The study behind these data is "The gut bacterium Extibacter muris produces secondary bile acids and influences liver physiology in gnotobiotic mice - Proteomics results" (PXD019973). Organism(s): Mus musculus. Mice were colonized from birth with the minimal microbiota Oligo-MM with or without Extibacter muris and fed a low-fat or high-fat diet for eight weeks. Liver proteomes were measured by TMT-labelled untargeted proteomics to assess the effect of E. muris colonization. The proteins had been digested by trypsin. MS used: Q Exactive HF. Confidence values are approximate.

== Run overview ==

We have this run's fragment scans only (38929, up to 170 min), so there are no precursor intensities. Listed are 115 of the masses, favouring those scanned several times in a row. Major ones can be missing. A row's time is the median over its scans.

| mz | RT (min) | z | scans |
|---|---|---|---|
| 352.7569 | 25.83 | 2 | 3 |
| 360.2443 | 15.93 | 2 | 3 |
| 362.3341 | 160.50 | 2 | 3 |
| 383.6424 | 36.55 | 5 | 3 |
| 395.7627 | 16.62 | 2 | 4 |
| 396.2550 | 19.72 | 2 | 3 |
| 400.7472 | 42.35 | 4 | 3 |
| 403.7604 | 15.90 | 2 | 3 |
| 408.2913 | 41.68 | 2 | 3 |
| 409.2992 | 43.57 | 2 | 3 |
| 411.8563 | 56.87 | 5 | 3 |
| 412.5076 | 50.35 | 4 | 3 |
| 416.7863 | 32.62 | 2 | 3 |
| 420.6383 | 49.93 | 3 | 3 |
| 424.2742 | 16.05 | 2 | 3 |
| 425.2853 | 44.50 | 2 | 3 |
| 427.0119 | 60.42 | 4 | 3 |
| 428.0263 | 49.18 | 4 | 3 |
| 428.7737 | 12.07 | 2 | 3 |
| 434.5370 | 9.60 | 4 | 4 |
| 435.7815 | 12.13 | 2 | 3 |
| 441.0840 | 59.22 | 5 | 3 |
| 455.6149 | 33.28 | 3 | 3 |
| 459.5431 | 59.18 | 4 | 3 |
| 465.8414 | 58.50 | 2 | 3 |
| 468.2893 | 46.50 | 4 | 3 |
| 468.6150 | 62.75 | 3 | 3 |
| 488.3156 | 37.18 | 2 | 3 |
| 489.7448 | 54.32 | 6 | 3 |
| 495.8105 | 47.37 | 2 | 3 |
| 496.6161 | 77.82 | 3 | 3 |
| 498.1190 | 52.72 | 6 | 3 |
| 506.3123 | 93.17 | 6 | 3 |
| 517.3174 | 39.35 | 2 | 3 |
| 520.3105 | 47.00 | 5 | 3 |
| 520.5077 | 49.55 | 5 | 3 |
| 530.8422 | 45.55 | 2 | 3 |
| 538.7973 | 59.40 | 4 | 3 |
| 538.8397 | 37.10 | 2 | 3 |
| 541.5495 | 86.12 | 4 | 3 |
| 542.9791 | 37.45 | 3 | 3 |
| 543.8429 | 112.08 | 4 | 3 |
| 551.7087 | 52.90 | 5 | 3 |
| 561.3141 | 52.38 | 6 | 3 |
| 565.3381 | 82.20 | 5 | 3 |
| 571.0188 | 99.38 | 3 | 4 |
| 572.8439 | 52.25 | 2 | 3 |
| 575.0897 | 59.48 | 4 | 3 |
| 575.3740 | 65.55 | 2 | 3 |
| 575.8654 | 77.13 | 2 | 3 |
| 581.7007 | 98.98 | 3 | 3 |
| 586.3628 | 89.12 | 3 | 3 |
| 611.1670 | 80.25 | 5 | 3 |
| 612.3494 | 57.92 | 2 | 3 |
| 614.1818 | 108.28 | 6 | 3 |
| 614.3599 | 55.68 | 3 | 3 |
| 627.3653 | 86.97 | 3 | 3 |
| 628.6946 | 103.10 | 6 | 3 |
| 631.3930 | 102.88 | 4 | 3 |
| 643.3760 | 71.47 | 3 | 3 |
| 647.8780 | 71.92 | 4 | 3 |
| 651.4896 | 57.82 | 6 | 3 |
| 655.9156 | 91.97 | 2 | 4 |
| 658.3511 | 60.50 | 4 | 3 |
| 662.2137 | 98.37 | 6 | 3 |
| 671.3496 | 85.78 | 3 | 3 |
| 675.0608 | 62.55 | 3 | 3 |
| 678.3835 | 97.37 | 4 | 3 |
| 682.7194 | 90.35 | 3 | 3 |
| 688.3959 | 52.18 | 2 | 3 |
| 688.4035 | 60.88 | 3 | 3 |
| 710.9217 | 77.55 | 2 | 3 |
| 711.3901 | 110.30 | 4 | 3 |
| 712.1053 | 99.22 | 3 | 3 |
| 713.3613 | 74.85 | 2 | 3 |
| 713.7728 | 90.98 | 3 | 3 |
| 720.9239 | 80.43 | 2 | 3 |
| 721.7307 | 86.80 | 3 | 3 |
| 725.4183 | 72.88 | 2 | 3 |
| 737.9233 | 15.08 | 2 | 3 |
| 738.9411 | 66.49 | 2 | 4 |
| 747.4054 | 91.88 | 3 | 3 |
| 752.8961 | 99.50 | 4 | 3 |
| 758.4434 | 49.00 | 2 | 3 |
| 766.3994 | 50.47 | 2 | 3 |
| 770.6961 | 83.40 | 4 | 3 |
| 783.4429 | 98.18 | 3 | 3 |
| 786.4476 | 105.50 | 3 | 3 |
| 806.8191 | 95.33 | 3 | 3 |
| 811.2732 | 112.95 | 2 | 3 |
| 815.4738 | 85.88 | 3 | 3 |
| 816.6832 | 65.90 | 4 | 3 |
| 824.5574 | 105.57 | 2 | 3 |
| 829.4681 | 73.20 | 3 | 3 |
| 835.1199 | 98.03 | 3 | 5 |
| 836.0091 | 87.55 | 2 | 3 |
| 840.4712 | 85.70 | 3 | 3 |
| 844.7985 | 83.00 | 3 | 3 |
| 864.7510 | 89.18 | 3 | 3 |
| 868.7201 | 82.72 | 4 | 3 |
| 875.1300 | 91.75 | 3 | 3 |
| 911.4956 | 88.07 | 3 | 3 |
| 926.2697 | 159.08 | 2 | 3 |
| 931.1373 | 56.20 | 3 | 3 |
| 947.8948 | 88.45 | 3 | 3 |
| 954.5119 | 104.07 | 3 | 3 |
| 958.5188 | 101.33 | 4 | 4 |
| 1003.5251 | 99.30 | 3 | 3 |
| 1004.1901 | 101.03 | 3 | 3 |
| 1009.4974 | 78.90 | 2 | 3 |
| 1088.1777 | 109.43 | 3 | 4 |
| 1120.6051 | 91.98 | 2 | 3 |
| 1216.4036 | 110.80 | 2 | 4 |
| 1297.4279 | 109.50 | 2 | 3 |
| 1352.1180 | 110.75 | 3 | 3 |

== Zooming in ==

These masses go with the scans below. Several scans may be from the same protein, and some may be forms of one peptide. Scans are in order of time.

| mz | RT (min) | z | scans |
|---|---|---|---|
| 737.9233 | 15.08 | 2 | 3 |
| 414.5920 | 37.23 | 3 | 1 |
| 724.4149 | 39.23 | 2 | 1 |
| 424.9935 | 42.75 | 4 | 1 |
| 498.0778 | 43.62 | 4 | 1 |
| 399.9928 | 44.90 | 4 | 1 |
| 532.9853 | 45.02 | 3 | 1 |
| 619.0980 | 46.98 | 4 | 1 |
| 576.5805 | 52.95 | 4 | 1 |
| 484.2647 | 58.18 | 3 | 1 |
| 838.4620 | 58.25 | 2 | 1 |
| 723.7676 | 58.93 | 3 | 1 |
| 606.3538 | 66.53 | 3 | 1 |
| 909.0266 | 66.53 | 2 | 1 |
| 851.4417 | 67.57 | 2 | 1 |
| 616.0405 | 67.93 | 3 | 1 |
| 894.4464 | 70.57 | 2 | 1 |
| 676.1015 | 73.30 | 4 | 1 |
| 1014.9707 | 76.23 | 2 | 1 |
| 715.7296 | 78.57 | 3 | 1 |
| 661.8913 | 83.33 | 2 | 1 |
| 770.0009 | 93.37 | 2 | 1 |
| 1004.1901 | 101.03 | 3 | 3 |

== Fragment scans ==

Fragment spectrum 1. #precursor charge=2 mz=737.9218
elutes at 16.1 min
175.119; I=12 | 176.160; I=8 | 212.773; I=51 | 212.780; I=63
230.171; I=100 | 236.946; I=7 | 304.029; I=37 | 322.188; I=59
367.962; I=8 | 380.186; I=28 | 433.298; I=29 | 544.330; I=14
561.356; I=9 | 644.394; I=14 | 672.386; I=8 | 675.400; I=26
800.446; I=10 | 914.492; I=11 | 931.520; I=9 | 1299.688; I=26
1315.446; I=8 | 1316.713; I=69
Peptide: K(tmt)GEGAQNQGK(tmt)
Probability correct: 65%
Lower-ranked matches: (tmt)-KGEGAQNQGK(tmt) (prob. 25%)
The peaks do not settle the modification site.
What each peak is (first sequence):
433.298  y2
561.356  y3
675.400  y4
931.520  y7
544.330  b3
672.386  b5
800.446  b6
914.492  b7
644.394  a5
230.171  tag ion

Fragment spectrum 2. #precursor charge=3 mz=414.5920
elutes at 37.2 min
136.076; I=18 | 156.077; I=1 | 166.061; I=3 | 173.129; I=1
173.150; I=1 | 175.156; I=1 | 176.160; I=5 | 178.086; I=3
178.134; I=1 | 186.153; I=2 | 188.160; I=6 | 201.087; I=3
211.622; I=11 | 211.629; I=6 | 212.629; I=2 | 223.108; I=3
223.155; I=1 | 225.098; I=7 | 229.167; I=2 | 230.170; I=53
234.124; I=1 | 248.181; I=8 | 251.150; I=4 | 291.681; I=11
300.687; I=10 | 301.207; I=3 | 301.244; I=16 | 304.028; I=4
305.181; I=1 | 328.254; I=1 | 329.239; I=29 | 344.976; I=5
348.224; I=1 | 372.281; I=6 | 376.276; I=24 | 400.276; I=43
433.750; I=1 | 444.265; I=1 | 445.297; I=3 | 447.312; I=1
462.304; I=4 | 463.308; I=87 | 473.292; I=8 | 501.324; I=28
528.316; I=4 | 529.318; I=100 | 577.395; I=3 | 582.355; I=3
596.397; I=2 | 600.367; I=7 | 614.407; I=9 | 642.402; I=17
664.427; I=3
Peptide: (tmt)-VAELHSK(tmt)
Probability correct: 99%
What each peak is:
376.276  y1
463.308  y2
600.367  y3
300.687  y3(2+)
305.181  y6(3+)
329.239  b1
400.276  b2
529.318  b3
642.402  b4
433.750  b6(2+)
445.297  y2-H2O
223.155  y2-H2O(2+)
582.355  y3-H2O
291.681  y3-H2O(2+)
348.224  y4-H2O(2+)
301.244  a1
372.281  a2
501.324  a3
614.407  a4
201.087  AE internal
225.098  HS internal
251.150  LH internal
230.170  tag ion

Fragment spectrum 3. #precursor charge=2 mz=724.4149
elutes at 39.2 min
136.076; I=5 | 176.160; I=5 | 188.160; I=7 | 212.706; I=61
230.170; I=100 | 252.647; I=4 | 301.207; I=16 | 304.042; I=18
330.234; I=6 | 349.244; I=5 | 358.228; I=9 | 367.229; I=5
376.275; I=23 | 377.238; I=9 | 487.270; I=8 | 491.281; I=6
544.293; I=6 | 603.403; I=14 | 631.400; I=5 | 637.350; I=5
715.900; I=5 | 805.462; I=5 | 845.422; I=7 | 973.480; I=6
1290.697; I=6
Peptide: (tmt)-QEGVSN(deam)QVK(tmt)
Probability correct: 98%
What each peak is:
376.275  y1
603.403  y3
805.462  y5
358.228  b1
487.270  b2
544.293  b3
845.422  b6
973.480  b7
330.234  a1
715.900  parent-NH3(2+)
230.170  tag ion

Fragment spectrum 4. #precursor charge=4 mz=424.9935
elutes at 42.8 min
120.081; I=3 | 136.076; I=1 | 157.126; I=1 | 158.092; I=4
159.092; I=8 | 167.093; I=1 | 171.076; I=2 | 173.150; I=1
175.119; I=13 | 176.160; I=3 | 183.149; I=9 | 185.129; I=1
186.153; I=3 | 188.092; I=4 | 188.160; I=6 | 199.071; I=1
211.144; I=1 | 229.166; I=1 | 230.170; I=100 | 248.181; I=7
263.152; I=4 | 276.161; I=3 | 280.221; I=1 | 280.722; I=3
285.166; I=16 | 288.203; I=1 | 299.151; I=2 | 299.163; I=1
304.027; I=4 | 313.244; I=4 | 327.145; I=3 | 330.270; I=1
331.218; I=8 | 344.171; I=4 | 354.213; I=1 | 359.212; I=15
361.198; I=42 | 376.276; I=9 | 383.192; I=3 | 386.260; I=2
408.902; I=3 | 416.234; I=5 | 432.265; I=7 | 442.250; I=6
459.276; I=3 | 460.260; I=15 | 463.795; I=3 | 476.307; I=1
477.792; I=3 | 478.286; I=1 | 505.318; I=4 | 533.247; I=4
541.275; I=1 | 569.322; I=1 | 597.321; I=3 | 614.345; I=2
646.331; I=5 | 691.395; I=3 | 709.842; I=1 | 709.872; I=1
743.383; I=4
Peptide: (tmt)-ETHK(tmt)PLGDWR
Probability correct: 99%
What each peak is:
175.119  y1
361.198  y2
533.247  y4
646.331  y5
743.383  y6
359.212  b1
460.260  b2
597.321  b3
299.163  b3(2+)
477.792  b4(2+)
158.092  y1-NH3
344.171  y2-NH3
442.250  b2-H2O
331.218  a1
432.265  a2
569.322  a3
383.192  PLGD internal
159.092  immonium W
230.170  tag ion

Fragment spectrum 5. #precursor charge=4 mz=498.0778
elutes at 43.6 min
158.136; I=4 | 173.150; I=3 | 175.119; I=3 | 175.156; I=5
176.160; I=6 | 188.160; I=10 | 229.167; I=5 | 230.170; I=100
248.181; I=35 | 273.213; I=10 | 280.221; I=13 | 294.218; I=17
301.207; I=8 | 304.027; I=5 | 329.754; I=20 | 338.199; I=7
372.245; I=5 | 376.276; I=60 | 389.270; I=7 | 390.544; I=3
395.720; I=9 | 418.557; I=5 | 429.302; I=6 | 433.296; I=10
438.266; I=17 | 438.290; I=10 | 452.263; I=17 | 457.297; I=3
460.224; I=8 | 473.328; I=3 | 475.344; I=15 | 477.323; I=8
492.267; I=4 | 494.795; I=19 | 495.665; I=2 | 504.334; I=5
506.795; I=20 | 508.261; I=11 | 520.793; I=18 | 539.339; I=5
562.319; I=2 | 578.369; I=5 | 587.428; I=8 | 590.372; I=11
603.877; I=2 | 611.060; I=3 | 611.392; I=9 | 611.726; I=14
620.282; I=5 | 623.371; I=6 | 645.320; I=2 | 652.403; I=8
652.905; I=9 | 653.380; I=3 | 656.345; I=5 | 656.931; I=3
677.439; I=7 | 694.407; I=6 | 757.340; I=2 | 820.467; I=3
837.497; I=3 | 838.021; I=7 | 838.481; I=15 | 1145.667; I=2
Peptide: no reliable match

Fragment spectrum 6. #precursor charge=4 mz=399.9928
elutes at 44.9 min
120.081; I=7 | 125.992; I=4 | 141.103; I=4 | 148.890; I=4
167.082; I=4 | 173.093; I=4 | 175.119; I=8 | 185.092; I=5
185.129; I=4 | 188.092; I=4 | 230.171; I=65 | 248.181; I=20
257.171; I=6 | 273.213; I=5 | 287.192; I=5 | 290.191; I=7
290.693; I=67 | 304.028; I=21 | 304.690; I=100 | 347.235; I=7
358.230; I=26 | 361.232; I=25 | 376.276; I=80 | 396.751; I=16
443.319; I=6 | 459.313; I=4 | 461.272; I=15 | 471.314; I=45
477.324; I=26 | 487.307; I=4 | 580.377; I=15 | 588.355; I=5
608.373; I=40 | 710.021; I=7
Peptide: (tmt)-QLHLAEAQTK(tmt)
Probability correct: 99%
What each peak is:
376.276  y1
477.324  y2
358.230  b1
471.314  b2
608.373  b3
304.690  b3(2+)
361.232  b4(2+)
396.751  b5(2+)
461.272  b6(2+)
459.313  y2-H2O
588.355  y3-NH3
443.319  a2
580.377  a3
185.129  LA internal
230.171  tag ion

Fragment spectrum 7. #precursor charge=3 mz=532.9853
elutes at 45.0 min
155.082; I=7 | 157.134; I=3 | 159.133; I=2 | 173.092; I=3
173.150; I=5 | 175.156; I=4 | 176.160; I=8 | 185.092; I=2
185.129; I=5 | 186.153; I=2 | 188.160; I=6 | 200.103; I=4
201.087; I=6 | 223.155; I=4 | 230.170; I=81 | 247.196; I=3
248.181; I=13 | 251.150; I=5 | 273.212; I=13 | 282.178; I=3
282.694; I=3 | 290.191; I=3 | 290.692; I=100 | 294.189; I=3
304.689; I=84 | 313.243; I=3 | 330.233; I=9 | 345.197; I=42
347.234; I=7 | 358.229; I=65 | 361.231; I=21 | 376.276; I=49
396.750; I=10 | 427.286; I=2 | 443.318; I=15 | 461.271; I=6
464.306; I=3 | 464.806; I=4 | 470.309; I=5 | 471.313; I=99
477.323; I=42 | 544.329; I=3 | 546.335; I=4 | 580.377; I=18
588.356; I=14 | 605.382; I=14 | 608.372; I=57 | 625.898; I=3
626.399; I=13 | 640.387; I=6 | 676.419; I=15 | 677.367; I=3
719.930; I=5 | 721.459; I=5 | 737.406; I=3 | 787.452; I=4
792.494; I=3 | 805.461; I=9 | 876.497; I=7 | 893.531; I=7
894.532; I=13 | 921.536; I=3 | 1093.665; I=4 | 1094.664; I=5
The same neutral mass as scan 6, in a different charge state and at about the same time. Recurring here: scan 6's b2, b3, b3(2+), b4(2+), b5(2+), b6(2+), y1 and y2.
Peptide: (tmt)-QLHLAEAQTK(tmt)
Probability correct: 99%
What each peak is:
376.276  y1
477.323  y2
605.382  y3
676.419  y4
805.461  y5
876.497  y6
358.229  b1
471.313  b2
608.372  b3
304.689  b3(2+)
721.459  b4
361.231  b4(2+)
792.494  b5
396.750  b5(2+)
921.536  b6
461.271  b6(2+)
588.356  y3-NH3
294.189  y3-H2O(2+)
787.452  y5-H2O
330.233  a1
443.318  a2
580.377  a3
157.134  LA-CO internal
173.092  AE-CO internal
185.129  LA internal
200.103  AQ internal
201.087  AE internal
223.155  LH-CO internal
251.150  LH internal
230.170  tag ion

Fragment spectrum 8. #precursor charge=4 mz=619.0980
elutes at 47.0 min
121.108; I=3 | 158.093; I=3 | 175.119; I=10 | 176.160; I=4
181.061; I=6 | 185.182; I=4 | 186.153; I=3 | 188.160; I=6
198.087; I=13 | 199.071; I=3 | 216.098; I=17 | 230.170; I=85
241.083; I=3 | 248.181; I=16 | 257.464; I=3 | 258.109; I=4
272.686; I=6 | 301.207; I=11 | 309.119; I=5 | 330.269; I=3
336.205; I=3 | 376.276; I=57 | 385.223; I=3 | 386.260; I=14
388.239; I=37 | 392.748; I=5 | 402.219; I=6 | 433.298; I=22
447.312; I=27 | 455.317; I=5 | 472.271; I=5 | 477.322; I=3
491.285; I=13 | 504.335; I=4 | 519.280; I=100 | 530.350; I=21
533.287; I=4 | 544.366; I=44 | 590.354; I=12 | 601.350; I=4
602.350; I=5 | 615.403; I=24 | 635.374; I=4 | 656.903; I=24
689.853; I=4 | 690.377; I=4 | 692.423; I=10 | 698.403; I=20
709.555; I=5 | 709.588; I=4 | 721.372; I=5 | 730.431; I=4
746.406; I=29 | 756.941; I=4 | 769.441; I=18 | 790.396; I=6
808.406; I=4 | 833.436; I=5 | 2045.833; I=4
Peptide: (tmt)-ASMVQSQEAPK(tmt)QDAPAK(tmt)
Probability correct: 99%
What each peak is:
376.276  y1
447.312  y2
544.366  y3
272.686  y3(2+)
615.403  y4
730.431  y5
656.903  y8(2+)
692.423  y9(2+)
756.941  y10(2+)
301.207  b1
388.239  b2
519.280  b3
746.406  b5
833.436  b6
491.285  a3
198.087  QS-H2O internal
216.098  QS internal
258.109  QE internal
455.317  PK(tmt) internal
601.350  K(tmt)QD internal
698.403  PK(tmt)QD internal
769.441  PK(tmt)QDA internal
230.170  tag ion

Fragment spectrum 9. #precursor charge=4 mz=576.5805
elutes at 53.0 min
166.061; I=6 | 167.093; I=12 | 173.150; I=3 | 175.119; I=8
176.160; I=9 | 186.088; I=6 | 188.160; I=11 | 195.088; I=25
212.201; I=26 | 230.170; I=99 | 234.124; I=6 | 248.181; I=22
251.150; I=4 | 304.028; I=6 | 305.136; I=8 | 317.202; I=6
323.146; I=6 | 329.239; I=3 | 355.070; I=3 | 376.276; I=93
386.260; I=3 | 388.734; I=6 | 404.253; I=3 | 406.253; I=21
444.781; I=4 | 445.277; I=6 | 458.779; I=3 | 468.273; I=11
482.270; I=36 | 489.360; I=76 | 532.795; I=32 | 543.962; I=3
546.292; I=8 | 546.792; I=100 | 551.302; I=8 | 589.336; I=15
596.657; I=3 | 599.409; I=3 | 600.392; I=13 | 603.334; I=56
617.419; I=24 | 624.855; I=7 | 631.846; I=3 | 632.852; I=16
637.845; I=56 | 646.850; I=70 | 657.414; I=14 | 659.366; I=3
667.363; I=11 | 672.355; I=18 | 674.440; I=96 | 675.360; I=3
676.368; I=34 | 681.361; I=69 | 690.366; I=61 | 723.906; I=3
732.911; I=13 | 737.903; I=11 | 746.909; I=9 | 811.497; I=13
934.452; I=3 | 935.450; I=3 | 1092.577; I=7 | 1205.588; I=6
Peptide: (tmt)-SK(tmt)C(cam)EELSSLHGQLK(tmt)
Probability correct: 99%
What each peak is:
376.276  y1
489.360  y2
617.419  y3
674.440  y4
811.497  y5
406.253  y5(2+)
317.202  b1
482.270  b4(2+)
1092.577  b5
546.792  b5(2+)
603.334  b6(2+)
646.850  b7(2+)
690.366  b8(2+)
746.909  b9(2+)
543.962  b10(3+)
599.409  y3-H2O
600.392  y3-NH3
657.414  y4-NH3
637.845  b7-H2O(2+)
681.361  b8-H2O(2+)
737.903  b9-H2O(2+)
167.093  HG-CO internal
186.088  GQ internal
195.088  HG internal
251.150  LH internal
323.146  HGQ internal
230.170  tag ion

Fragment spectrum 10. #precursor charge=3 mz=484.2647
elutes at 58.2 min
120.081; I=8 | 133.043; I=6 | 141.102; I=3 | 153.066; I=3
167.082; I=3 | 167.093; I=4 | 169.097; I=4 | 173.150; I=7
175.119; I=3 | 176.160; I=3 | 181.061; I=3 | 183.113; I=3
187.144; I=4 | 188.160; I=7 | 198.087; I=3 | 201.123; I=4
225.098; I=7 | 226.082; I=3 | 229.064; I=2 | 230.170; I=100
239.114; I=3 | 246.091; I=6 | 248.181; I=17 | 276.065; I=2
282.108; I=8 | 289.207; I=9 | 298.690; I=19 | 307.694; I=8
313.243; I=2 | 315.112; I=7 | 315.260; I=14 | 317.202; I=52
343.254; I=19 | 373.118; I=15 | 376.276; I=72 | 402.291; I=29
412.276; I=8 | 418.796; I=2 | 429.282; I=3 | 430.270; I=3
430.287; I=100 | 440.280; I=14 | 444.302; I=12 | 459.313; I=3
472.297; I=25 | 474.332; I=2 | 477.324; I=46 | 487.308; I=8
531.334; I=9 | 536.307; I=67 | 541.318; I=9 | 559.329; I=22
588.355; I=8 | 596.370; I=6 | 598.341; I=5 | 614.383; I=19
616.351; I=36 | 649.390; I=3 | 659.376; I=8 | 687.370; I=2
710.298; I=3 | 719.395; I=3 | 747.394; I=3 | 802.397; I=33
Peptide: (tmt)-SLPC(cam)DIC(cam)K(tmt)
Probability correct: 99%
What each peak is:
376.276  y1
536.307  y2
649.390  y3
317.202  b1
430.287  b2
687.370  b4
802.397  b5
747.394  y4-NH3
412.276  b2-H2O
289.207  a1
402.291  a2
659.376  a4
276.065  C(cam)D internal
373.118  PC(cam)D internal
133.043  immonium C(cam)
230.170  tag ion

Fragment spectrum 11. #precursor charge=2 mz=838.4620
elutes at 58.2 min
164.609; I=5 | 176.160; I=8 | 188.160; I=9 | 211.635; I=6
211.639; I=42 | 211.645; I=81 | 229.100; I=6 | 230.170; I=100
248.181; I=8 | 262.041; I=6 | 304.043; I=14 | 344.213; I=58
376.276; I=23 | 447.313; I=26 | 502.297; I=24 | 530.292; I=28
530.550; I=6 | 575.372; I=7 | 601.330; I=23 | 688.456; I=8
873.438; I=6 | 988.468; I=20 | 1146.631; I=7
Peptide: (tmt)-NWASGQDLQAK(tmt)
Probability correct: 99%
What each peak is:
376.276  y1
447.313  y2
575.372  y3
688.456  y4
1146.631  y9
344.213  b1
530.292  b2
601.330  b3
873.438  b6
988.468  b7
502.297  a2
230.170  tag ion

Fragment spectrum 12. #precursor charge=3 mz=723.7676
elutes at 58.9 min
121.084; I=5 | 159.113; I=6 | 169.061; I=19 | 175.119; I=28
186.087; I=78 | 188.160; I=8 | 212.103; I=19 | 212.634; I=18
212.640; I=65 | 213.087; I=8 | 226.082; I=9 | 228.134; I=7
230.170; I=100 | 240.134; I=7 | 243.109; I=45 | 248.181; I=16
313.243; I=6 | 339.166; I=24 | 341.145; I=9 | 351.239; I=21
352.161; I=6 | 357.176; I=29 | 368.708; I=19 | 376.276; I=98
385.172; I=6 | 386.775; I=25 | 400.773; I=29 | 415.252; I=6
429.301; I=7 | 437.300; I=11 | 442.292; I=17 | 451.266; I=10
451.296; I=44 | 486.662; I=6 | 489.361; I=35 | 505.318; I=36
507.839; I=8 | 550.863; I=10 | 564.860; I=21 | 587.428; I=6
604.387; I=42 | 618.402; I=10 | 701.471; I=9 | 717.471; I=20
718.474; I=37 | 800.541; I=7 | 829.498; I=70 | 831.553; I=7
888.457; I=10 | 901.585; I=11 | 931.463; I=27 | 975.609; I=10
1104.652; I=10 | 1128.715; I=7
Peptide: (tmt)-K(tmt)NVTLNPDPNEIK(tmt)
Probability correct: 99%
What each peak is:
376.276  y1
489.361  y2
618.402  y3
829.498  y5
415.252  y5(2+)
587.428  b1
701.471  b2
351.239  b2(2+)
800.541  b3
400.773  b3(2+)
901.585  b4
451.296  b4(2+)
507.839  b5(2+)
1128.715  b6
564.860  b6(2+)
442.292  b4-H2O(2+)
604.387  b7-H2O(2+)
339.166  NEI-H2O internal
341.145  PNE internal
357.176  NEI internal
230.170  tag ion

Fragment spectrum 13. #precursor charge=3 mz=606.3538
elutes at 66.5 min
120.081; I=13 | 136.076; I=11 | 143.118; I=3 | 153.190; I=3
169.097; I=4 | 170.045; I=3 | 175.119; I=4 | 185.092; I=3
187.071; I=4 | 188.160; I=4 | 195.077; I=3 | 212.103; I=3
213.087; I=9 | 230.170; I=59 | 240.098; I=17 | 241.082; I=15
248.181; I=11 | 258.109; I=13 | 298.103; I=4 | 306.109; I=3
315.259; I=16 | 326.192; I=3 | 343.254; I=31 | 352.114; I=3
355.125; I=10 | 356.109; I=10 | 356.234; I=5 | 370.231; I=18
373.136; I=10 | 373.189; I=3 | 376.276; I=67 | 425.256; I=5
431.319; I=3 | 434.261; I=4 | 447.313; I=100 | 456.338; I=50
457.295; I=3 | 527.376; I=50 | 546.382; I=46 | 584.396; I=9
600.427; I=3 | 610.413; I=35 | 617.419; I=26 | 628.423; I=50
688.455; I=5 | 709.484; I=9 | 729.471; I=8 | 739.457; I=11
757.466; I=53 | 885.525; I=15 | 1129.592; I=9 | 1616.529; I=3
Peptide: (tmt)-LLATEQEDAAVAK(tmt)
Probability correct: 99%
What each peak is:
376.276  y1
447.313  y2
546.382  y3
617.419  y4
688.455  y5
343.254  b1
456.338  b2
527.376  b3
628.423  b4
757.466  b5
885.525  b6
1129.592  b8
610.413  b4-H2O
739.457  b5-H2O
315.259  a1
600.427  a4
729.471  a5
187.071  DA internal
240.098  EQ-H2O internal
258.109  EQ internal
355.125  QED-H2O internal
373.136  QED internal
230.170  tag ion

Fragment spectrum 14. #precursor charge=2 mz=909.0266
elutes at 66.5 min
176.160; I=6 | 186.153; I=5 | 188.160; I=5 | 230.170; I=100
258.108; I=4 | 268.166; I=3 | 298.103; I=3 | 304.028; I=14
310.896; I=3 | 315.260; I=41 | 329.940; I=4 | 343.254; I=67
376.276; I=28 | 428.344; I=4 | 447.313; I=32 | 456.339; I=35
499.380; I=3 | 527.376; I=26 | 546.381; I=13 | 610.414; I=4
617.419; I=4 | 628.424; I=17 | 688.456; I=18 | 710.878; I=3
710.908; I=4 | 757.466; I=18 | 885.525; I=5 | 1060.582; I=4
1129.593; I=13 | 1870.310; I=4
Same neutral mass as scan 13, at another charge and at about the same time. Recurring here: that scan's b5, b6, b8, y1, y2, y3, y4 and y5.
Peptide: (tmt)-LLATEQEDAAVAK(tmt)
Probability correct: 99%
What each peak is:
376.276  y1
447.313  y2
546.381  y3
617.419  y4
688.456  y5
1060.582  y8
343.254  b1
456.339  b2
527.376  b3
628.424  b4
757.466  b5
885.525  b6
1129.593  b8
610.414  b4-H2O
315.260  a1
428.344  a2
499.380  a3
258.108  EQ internal
230.170  tag ion

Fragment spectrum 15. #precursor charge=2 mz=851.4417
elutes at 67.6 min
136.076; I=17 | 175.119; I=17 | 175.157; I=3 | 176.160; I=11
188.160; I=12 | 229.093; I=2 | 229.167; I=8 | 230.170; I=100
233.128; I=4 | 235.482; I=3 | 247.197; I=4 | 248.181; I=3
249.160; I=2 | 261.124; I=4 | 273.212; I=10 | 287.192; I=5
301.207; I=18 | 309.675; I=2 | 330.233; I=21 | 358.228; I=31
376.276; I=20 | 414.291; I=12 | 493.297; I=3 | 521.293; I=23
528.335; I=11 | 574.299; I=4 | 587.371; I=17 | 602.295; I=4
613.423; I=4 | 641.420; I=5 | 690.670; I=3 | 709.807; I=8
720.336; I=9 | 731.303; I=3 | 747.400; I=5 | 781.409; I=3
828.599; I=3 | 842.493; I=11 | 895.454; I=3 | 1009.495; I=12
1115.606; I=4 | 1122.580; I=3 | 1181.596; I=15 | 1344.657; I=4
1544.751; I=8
Peptide: (tmt)-QYPYNNLYLER
Probability correct: 99%
What each peak is:
175.119  y1
1181.596  y9
1344.657  y10
358.228  b1
521.293  b2
781.409  b4
895.454  b5
1009.495  b6
1122.580  b7
330.233  a1
493.297  a2
602.295  PYNNL internal
136.076  immonium Y
230.170  tag ion

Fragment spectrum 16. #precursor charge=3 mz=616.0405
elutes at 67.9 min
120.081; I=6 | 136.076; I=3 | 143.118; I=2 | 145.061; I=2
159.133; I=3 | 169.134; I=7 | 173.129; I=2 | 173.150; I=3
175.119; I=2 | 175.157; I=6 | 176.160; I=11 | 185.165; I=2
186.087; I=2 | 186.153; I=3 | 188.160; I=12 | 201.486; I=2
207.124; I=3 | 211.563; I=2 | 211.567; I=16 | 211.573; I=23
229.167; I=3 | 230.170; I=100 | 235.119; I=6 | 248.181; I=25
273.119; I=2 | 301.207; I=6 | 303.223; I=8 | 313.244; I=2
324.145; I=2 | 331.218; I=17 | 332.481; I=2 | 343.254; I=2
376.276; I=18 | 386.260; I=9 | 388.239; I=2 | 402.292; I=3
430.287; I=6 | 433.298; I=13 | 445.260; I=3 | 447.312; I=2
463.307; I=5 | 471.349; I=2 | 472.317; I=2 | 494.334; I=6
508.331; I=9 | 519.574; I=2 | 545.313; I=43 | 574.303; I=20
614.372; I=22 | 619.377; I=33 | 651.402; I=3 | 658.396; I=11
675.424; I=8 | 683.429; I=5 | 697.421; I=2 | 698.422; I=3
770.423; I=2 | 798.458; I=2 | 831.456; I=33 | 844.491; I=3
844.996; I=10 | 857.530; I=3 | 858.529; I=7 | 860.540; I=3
Peptide: (tmt)-TVDLK(tmt)PDWGK(tmt)
Probability correct: 99%
What each peak is:
376.276  y1
433.298  y2
619.377  y3
831.456  y5
651.402  y7(2+)
331.218  b1
430.287  b2
545.313  b3
658.396  b4
508.331  b5(2+)
614.372  b7(2+)
303.223  a1
402.292  a2
683.429  DLK(tmt)P internal
230.170  tag ion

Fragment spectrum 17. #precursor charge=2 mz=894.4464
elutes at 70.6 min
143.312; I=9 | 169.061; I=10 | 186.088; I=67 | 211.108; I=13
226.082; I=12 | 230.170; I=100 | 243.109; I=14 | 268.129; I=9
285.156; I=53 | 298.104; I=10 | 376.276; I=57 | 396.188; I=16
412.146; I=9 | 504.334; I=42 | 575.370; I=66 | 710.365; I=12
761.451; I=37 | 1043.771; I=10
Peptide: no confident match

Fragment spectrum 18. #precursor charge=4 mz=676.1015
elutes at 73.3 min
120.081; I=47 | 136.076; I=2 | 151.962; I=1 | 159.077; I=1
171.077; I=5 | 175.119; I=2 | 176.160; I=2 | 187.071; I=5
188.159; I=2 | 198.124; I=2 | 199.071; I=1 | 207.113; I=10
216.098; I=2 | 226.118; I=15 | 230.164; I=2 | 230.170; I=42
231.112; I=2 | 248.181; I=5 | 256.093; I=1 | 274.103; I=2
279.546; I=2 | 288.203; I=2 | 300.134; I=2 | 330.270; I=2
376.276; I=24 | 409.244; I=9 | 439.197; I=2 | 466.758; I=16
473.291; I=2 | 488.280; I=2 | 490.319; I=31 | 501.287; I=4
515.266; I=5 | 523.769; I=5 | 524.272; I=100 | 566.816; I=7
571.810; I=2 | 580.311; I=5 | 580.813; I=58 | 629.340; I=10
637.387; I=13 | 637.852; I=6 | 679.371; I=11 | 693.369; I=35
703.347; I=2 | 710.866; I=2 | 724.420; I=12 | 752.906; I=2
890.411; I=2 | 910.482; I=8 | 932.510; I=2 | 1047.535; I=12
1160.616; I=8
Peptide: (tmt)-DK(tmt)DDDLPQFTSAGESFNK(tmt)
Probability correct: 99%
What each peak is:
376.276  y1
490.319  y2
637.387  y3
724.420  y4
910.482  y6
409.244  b3(2+)
932.510  b4
466.758  b4(2+)
1047.535  b5
524.272  b5(2+)
1160.616  b6
580.813  b6(2+)
629.340  b7(2+)
693.369  b8(2+)
473.291  y2-NH3
515.266  b5-H2O(2+)
571.810  b6-H2O(2+)
159.077  SA internal
187.071  GE internal
198.124  PQ-CO internal
216.098  SAG internal
226.118  PQ internal
256.093  GES-H2O internal
274.103  GES internal
703.347  K(tmt)DDD internal
120.081  immonium F
230.170  tag ion

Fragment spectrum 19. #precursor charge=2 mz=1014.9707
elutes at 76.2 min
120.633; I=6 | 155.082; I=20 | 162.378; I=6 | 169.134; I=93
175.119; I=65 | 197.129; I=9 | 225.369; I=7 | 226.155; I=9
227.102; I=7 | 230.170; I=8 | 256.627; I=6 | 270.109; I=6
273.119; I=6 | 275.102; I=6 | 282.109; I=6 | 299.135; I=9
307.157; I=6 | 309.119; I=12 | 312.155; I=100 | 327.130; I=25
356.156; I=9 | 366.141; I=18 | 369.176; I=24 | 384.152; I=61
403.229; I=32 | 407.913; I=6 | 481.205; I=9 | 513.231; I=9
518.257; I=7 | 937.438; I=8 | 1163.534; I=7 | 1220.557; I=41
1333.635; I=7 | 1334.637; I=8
Peptide: no confident match

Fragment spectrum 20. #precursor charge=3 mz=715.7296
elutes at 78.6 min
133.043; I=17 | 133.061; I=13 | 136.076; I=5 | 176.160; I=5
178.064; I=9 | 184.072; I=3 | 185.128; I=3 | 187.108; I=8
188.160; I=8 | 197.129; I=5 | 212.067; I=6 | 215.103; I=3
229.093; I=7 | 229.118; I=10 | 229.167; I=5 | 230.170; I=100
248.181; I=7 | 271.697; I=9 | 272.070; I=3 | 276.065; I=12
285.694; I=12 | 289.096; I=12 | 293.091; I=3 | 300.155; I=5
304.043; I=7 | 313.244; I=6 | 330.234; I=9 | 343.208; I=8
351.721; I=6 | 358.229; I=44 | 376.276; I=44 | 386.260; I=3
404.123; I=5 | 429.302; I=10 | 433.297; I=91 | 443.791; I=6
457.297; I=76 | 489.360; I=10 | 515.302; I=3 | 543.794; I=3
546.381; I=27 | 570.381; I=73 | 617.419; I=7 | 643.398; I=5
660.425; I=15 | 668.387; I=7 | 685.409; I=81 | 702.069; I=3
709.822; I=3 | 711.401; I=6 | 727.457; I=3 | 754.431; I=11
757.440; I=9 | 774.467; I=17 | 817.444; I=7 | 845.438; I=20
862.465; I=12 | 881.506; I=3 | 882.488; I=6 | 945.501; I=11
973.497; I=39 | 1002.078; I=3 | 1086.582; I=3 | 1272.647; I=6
Peptide: (tmt)-QVIDC(cam)QLADVNNLGK(tmt)
Probability correct: 99%
What each peak is:
376.276  y1
433.297  y2
546.381  y3
660.425  y4
774.467  y5
358.229  b1
457.297  b2
570.381  b3
685.409  b4
845.438  b5
973.497  b6
1086.582  b7
1272.647  b9
643.398  y4-NH3
757.440  y5-NH3
668.387  b4-NH3
330.234  a1
429.302  a2
817.444  a5
945.501  a6
185.128  LA internal
187.108  DV-CO internal
215.103  DV internal
229.093  NN internal
229.118  ID internal
276.065  DC(cam) internal
289.096  C(cam)Q internal
300.155  LAD internal
404.123  DC(cam)Q internal
133.043  immonium C(cam)
230.170  tag ion

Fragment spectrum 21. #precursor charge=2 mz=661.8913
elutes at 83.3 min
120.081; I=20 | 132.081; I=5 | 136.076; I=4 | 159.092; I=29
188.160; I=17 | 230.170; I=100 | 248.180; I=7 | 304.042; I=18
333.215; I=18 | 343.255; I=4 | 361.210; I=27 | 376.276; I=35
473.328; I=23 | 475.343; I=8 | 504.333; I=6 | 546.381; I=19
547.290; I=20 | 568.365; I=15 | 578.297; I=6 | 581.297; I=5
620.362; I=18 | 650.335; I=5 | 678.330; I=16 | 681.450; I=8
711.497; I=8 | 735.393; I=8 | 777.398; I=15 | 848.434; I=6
Peptide: (tmt)-MWMVAVK(tmt)
Probability correct: 99%
What each peak is:
376.276  y1
475.343  y2
546.381  y3
361.210  b1
547.290  b2
678.330  b3
777.398  b4
848.434  b5
333.215  a1
650.335  a3
159.092  immonium W
230.170  tag ion

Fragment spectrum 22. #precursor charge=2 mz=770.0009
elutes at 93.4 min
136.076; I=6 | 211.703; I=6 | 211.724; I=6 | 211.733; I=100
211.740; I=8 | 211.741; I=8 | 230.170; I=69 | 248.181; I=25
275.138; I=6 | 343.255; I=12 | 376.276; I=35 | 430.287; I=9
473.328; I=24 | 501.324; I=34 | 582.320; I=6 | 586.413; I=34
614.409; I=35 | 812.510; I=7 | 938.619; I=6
Peptide: (tmt)-LSALLPEPLK(tmt)
Probability correct: 99%
What each peak is:
376.276  y1
586.413  y3
812.510  y5
343.255  b1
430.287  b2
501.324  b3
614.409  b4
473.328  a3
230.170  tag ion

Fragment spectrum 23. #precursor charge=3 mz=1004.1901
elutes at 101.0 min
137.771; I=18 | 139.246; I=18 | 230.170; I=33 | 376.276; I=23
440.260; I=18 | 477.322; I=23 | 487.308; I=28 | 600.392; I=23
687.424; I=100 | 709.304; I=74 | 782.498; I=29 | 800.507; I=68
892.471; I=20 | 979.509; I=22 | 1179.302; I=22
Peptide: (tmt)-LSGLSSSTSWEEVN(deam)C(cam)AVQDVVRK(tmt)
Probability correct: 40%
Lower-ranked matches: (tmt)-LSGLSSSTSWEEVNC(cam)AVQ(deam)DVVRK(tmt) (prob. 15%); other (prob. 45%)
What each peak is (first sequence):
376.276  y1
487.308  b3
600.392  b4
687.424  b5
230.170  tag ion

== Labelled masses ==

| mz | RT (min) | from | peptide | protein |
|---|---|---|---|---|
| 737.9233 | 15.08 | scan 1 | K(tmt)GEGAQNQGK(tmt) (site uncertain) | Rrbp1 |
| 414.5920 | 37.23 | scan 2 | (tmt)-VAELHSK(tmt) | Rrbp1 |
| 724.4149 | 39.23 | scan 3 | (tmt)-QEGVSN(deam)QVK(tmt) | Rrbp1 |
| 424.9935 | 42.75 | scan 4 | (tmt)-ETHK(tmt)PLGDWR | Aldh4a1 |
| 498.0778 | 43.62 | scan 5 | unassigned | - |
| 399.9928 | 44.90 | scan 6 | (tmt)-QLHLAEAQTK(tmt) | Rrbp1 |
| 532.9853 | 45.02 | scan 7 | (tmt)-QLHLAEAQTK(tmt) | Rrbp1 |
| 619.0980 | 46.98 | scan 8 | (tmt)-ASMVQSQEAPK(tmt)QDAPAK(tmt) | Rrbp1 |
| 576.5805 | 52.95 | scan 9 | (tmt)-SK(tmt)C(cam)EELSSLHGQLK(tmt) | Rrbp1 |
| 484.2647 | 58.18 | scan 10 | (tmt)-SLPC(cam)DIC(cam)K(tmt) | Psap |
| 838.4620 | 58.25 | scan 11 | (tmt)-NWASGQDLQAK(tmt) | Ndufa7 |
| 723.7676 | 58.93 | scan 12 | (tmt)-K(tmt)NVTLNPDPNEIK(tmt) | Idi1 |
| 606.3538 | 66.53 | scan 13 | (tmt)-LLATEQEDAAVAK(tmt) | Rrbp1 |
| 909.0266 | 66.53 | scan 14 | (tmt)-LLATEQEDAAVAK(tmt) | Rrbp1 |
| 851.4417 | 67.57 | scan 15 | (tmt)-QYPYNNLYLER | Ndufb8 |
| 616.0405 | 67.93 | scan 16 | (tmt)-TVDLK(tmt)PDWGK(tmt) | Stip1 |
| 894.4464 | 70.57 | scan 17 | unassigned | - |
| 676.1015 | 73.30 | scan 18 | (tmt)-DK(tmt)DDDLPQFTSAGESFNK(tmt) | Lap3 |
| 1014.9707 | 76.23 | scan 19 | unassigned | - |
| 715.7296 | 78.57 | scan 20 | (tmt)-QVIDC(cam)QLADVNNLGK(tmt) | Lap3 |
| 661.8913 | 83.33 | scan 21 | (tmt)-MWMVAVK(tmt) | Acbd5 |
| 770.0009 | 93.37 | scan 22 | (tmt)-LSALLPEPLK(tmt) | Agxt2 |
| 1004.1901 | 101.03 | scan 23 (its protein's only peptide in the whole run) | (tmt)-LSGLSSSTSWEEVN(deam)C(cam)AVQDVVRK(tmt) (only a guess) | Alpk1, if the peptide is right (rests on one peptide) |

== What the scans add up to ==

- Scans 1, 2, 3, 6, 7, 8, 9, 13 and 14: 7 peptides of Ribosome-binding protein 1 (Rrbp1, Q99PL5). These scans cover residues 210-219, 753-761, 813-829, 911-923, 1118-1124, 1134-1147 and 1255-1264 of its 1605 residues.
- Scans 18 and 20: 2 peptides of Cytosol aminopeptidase (Lap3, Q9CPY7). These scans cover residues 44-61 and 441-455 of its 519 residues.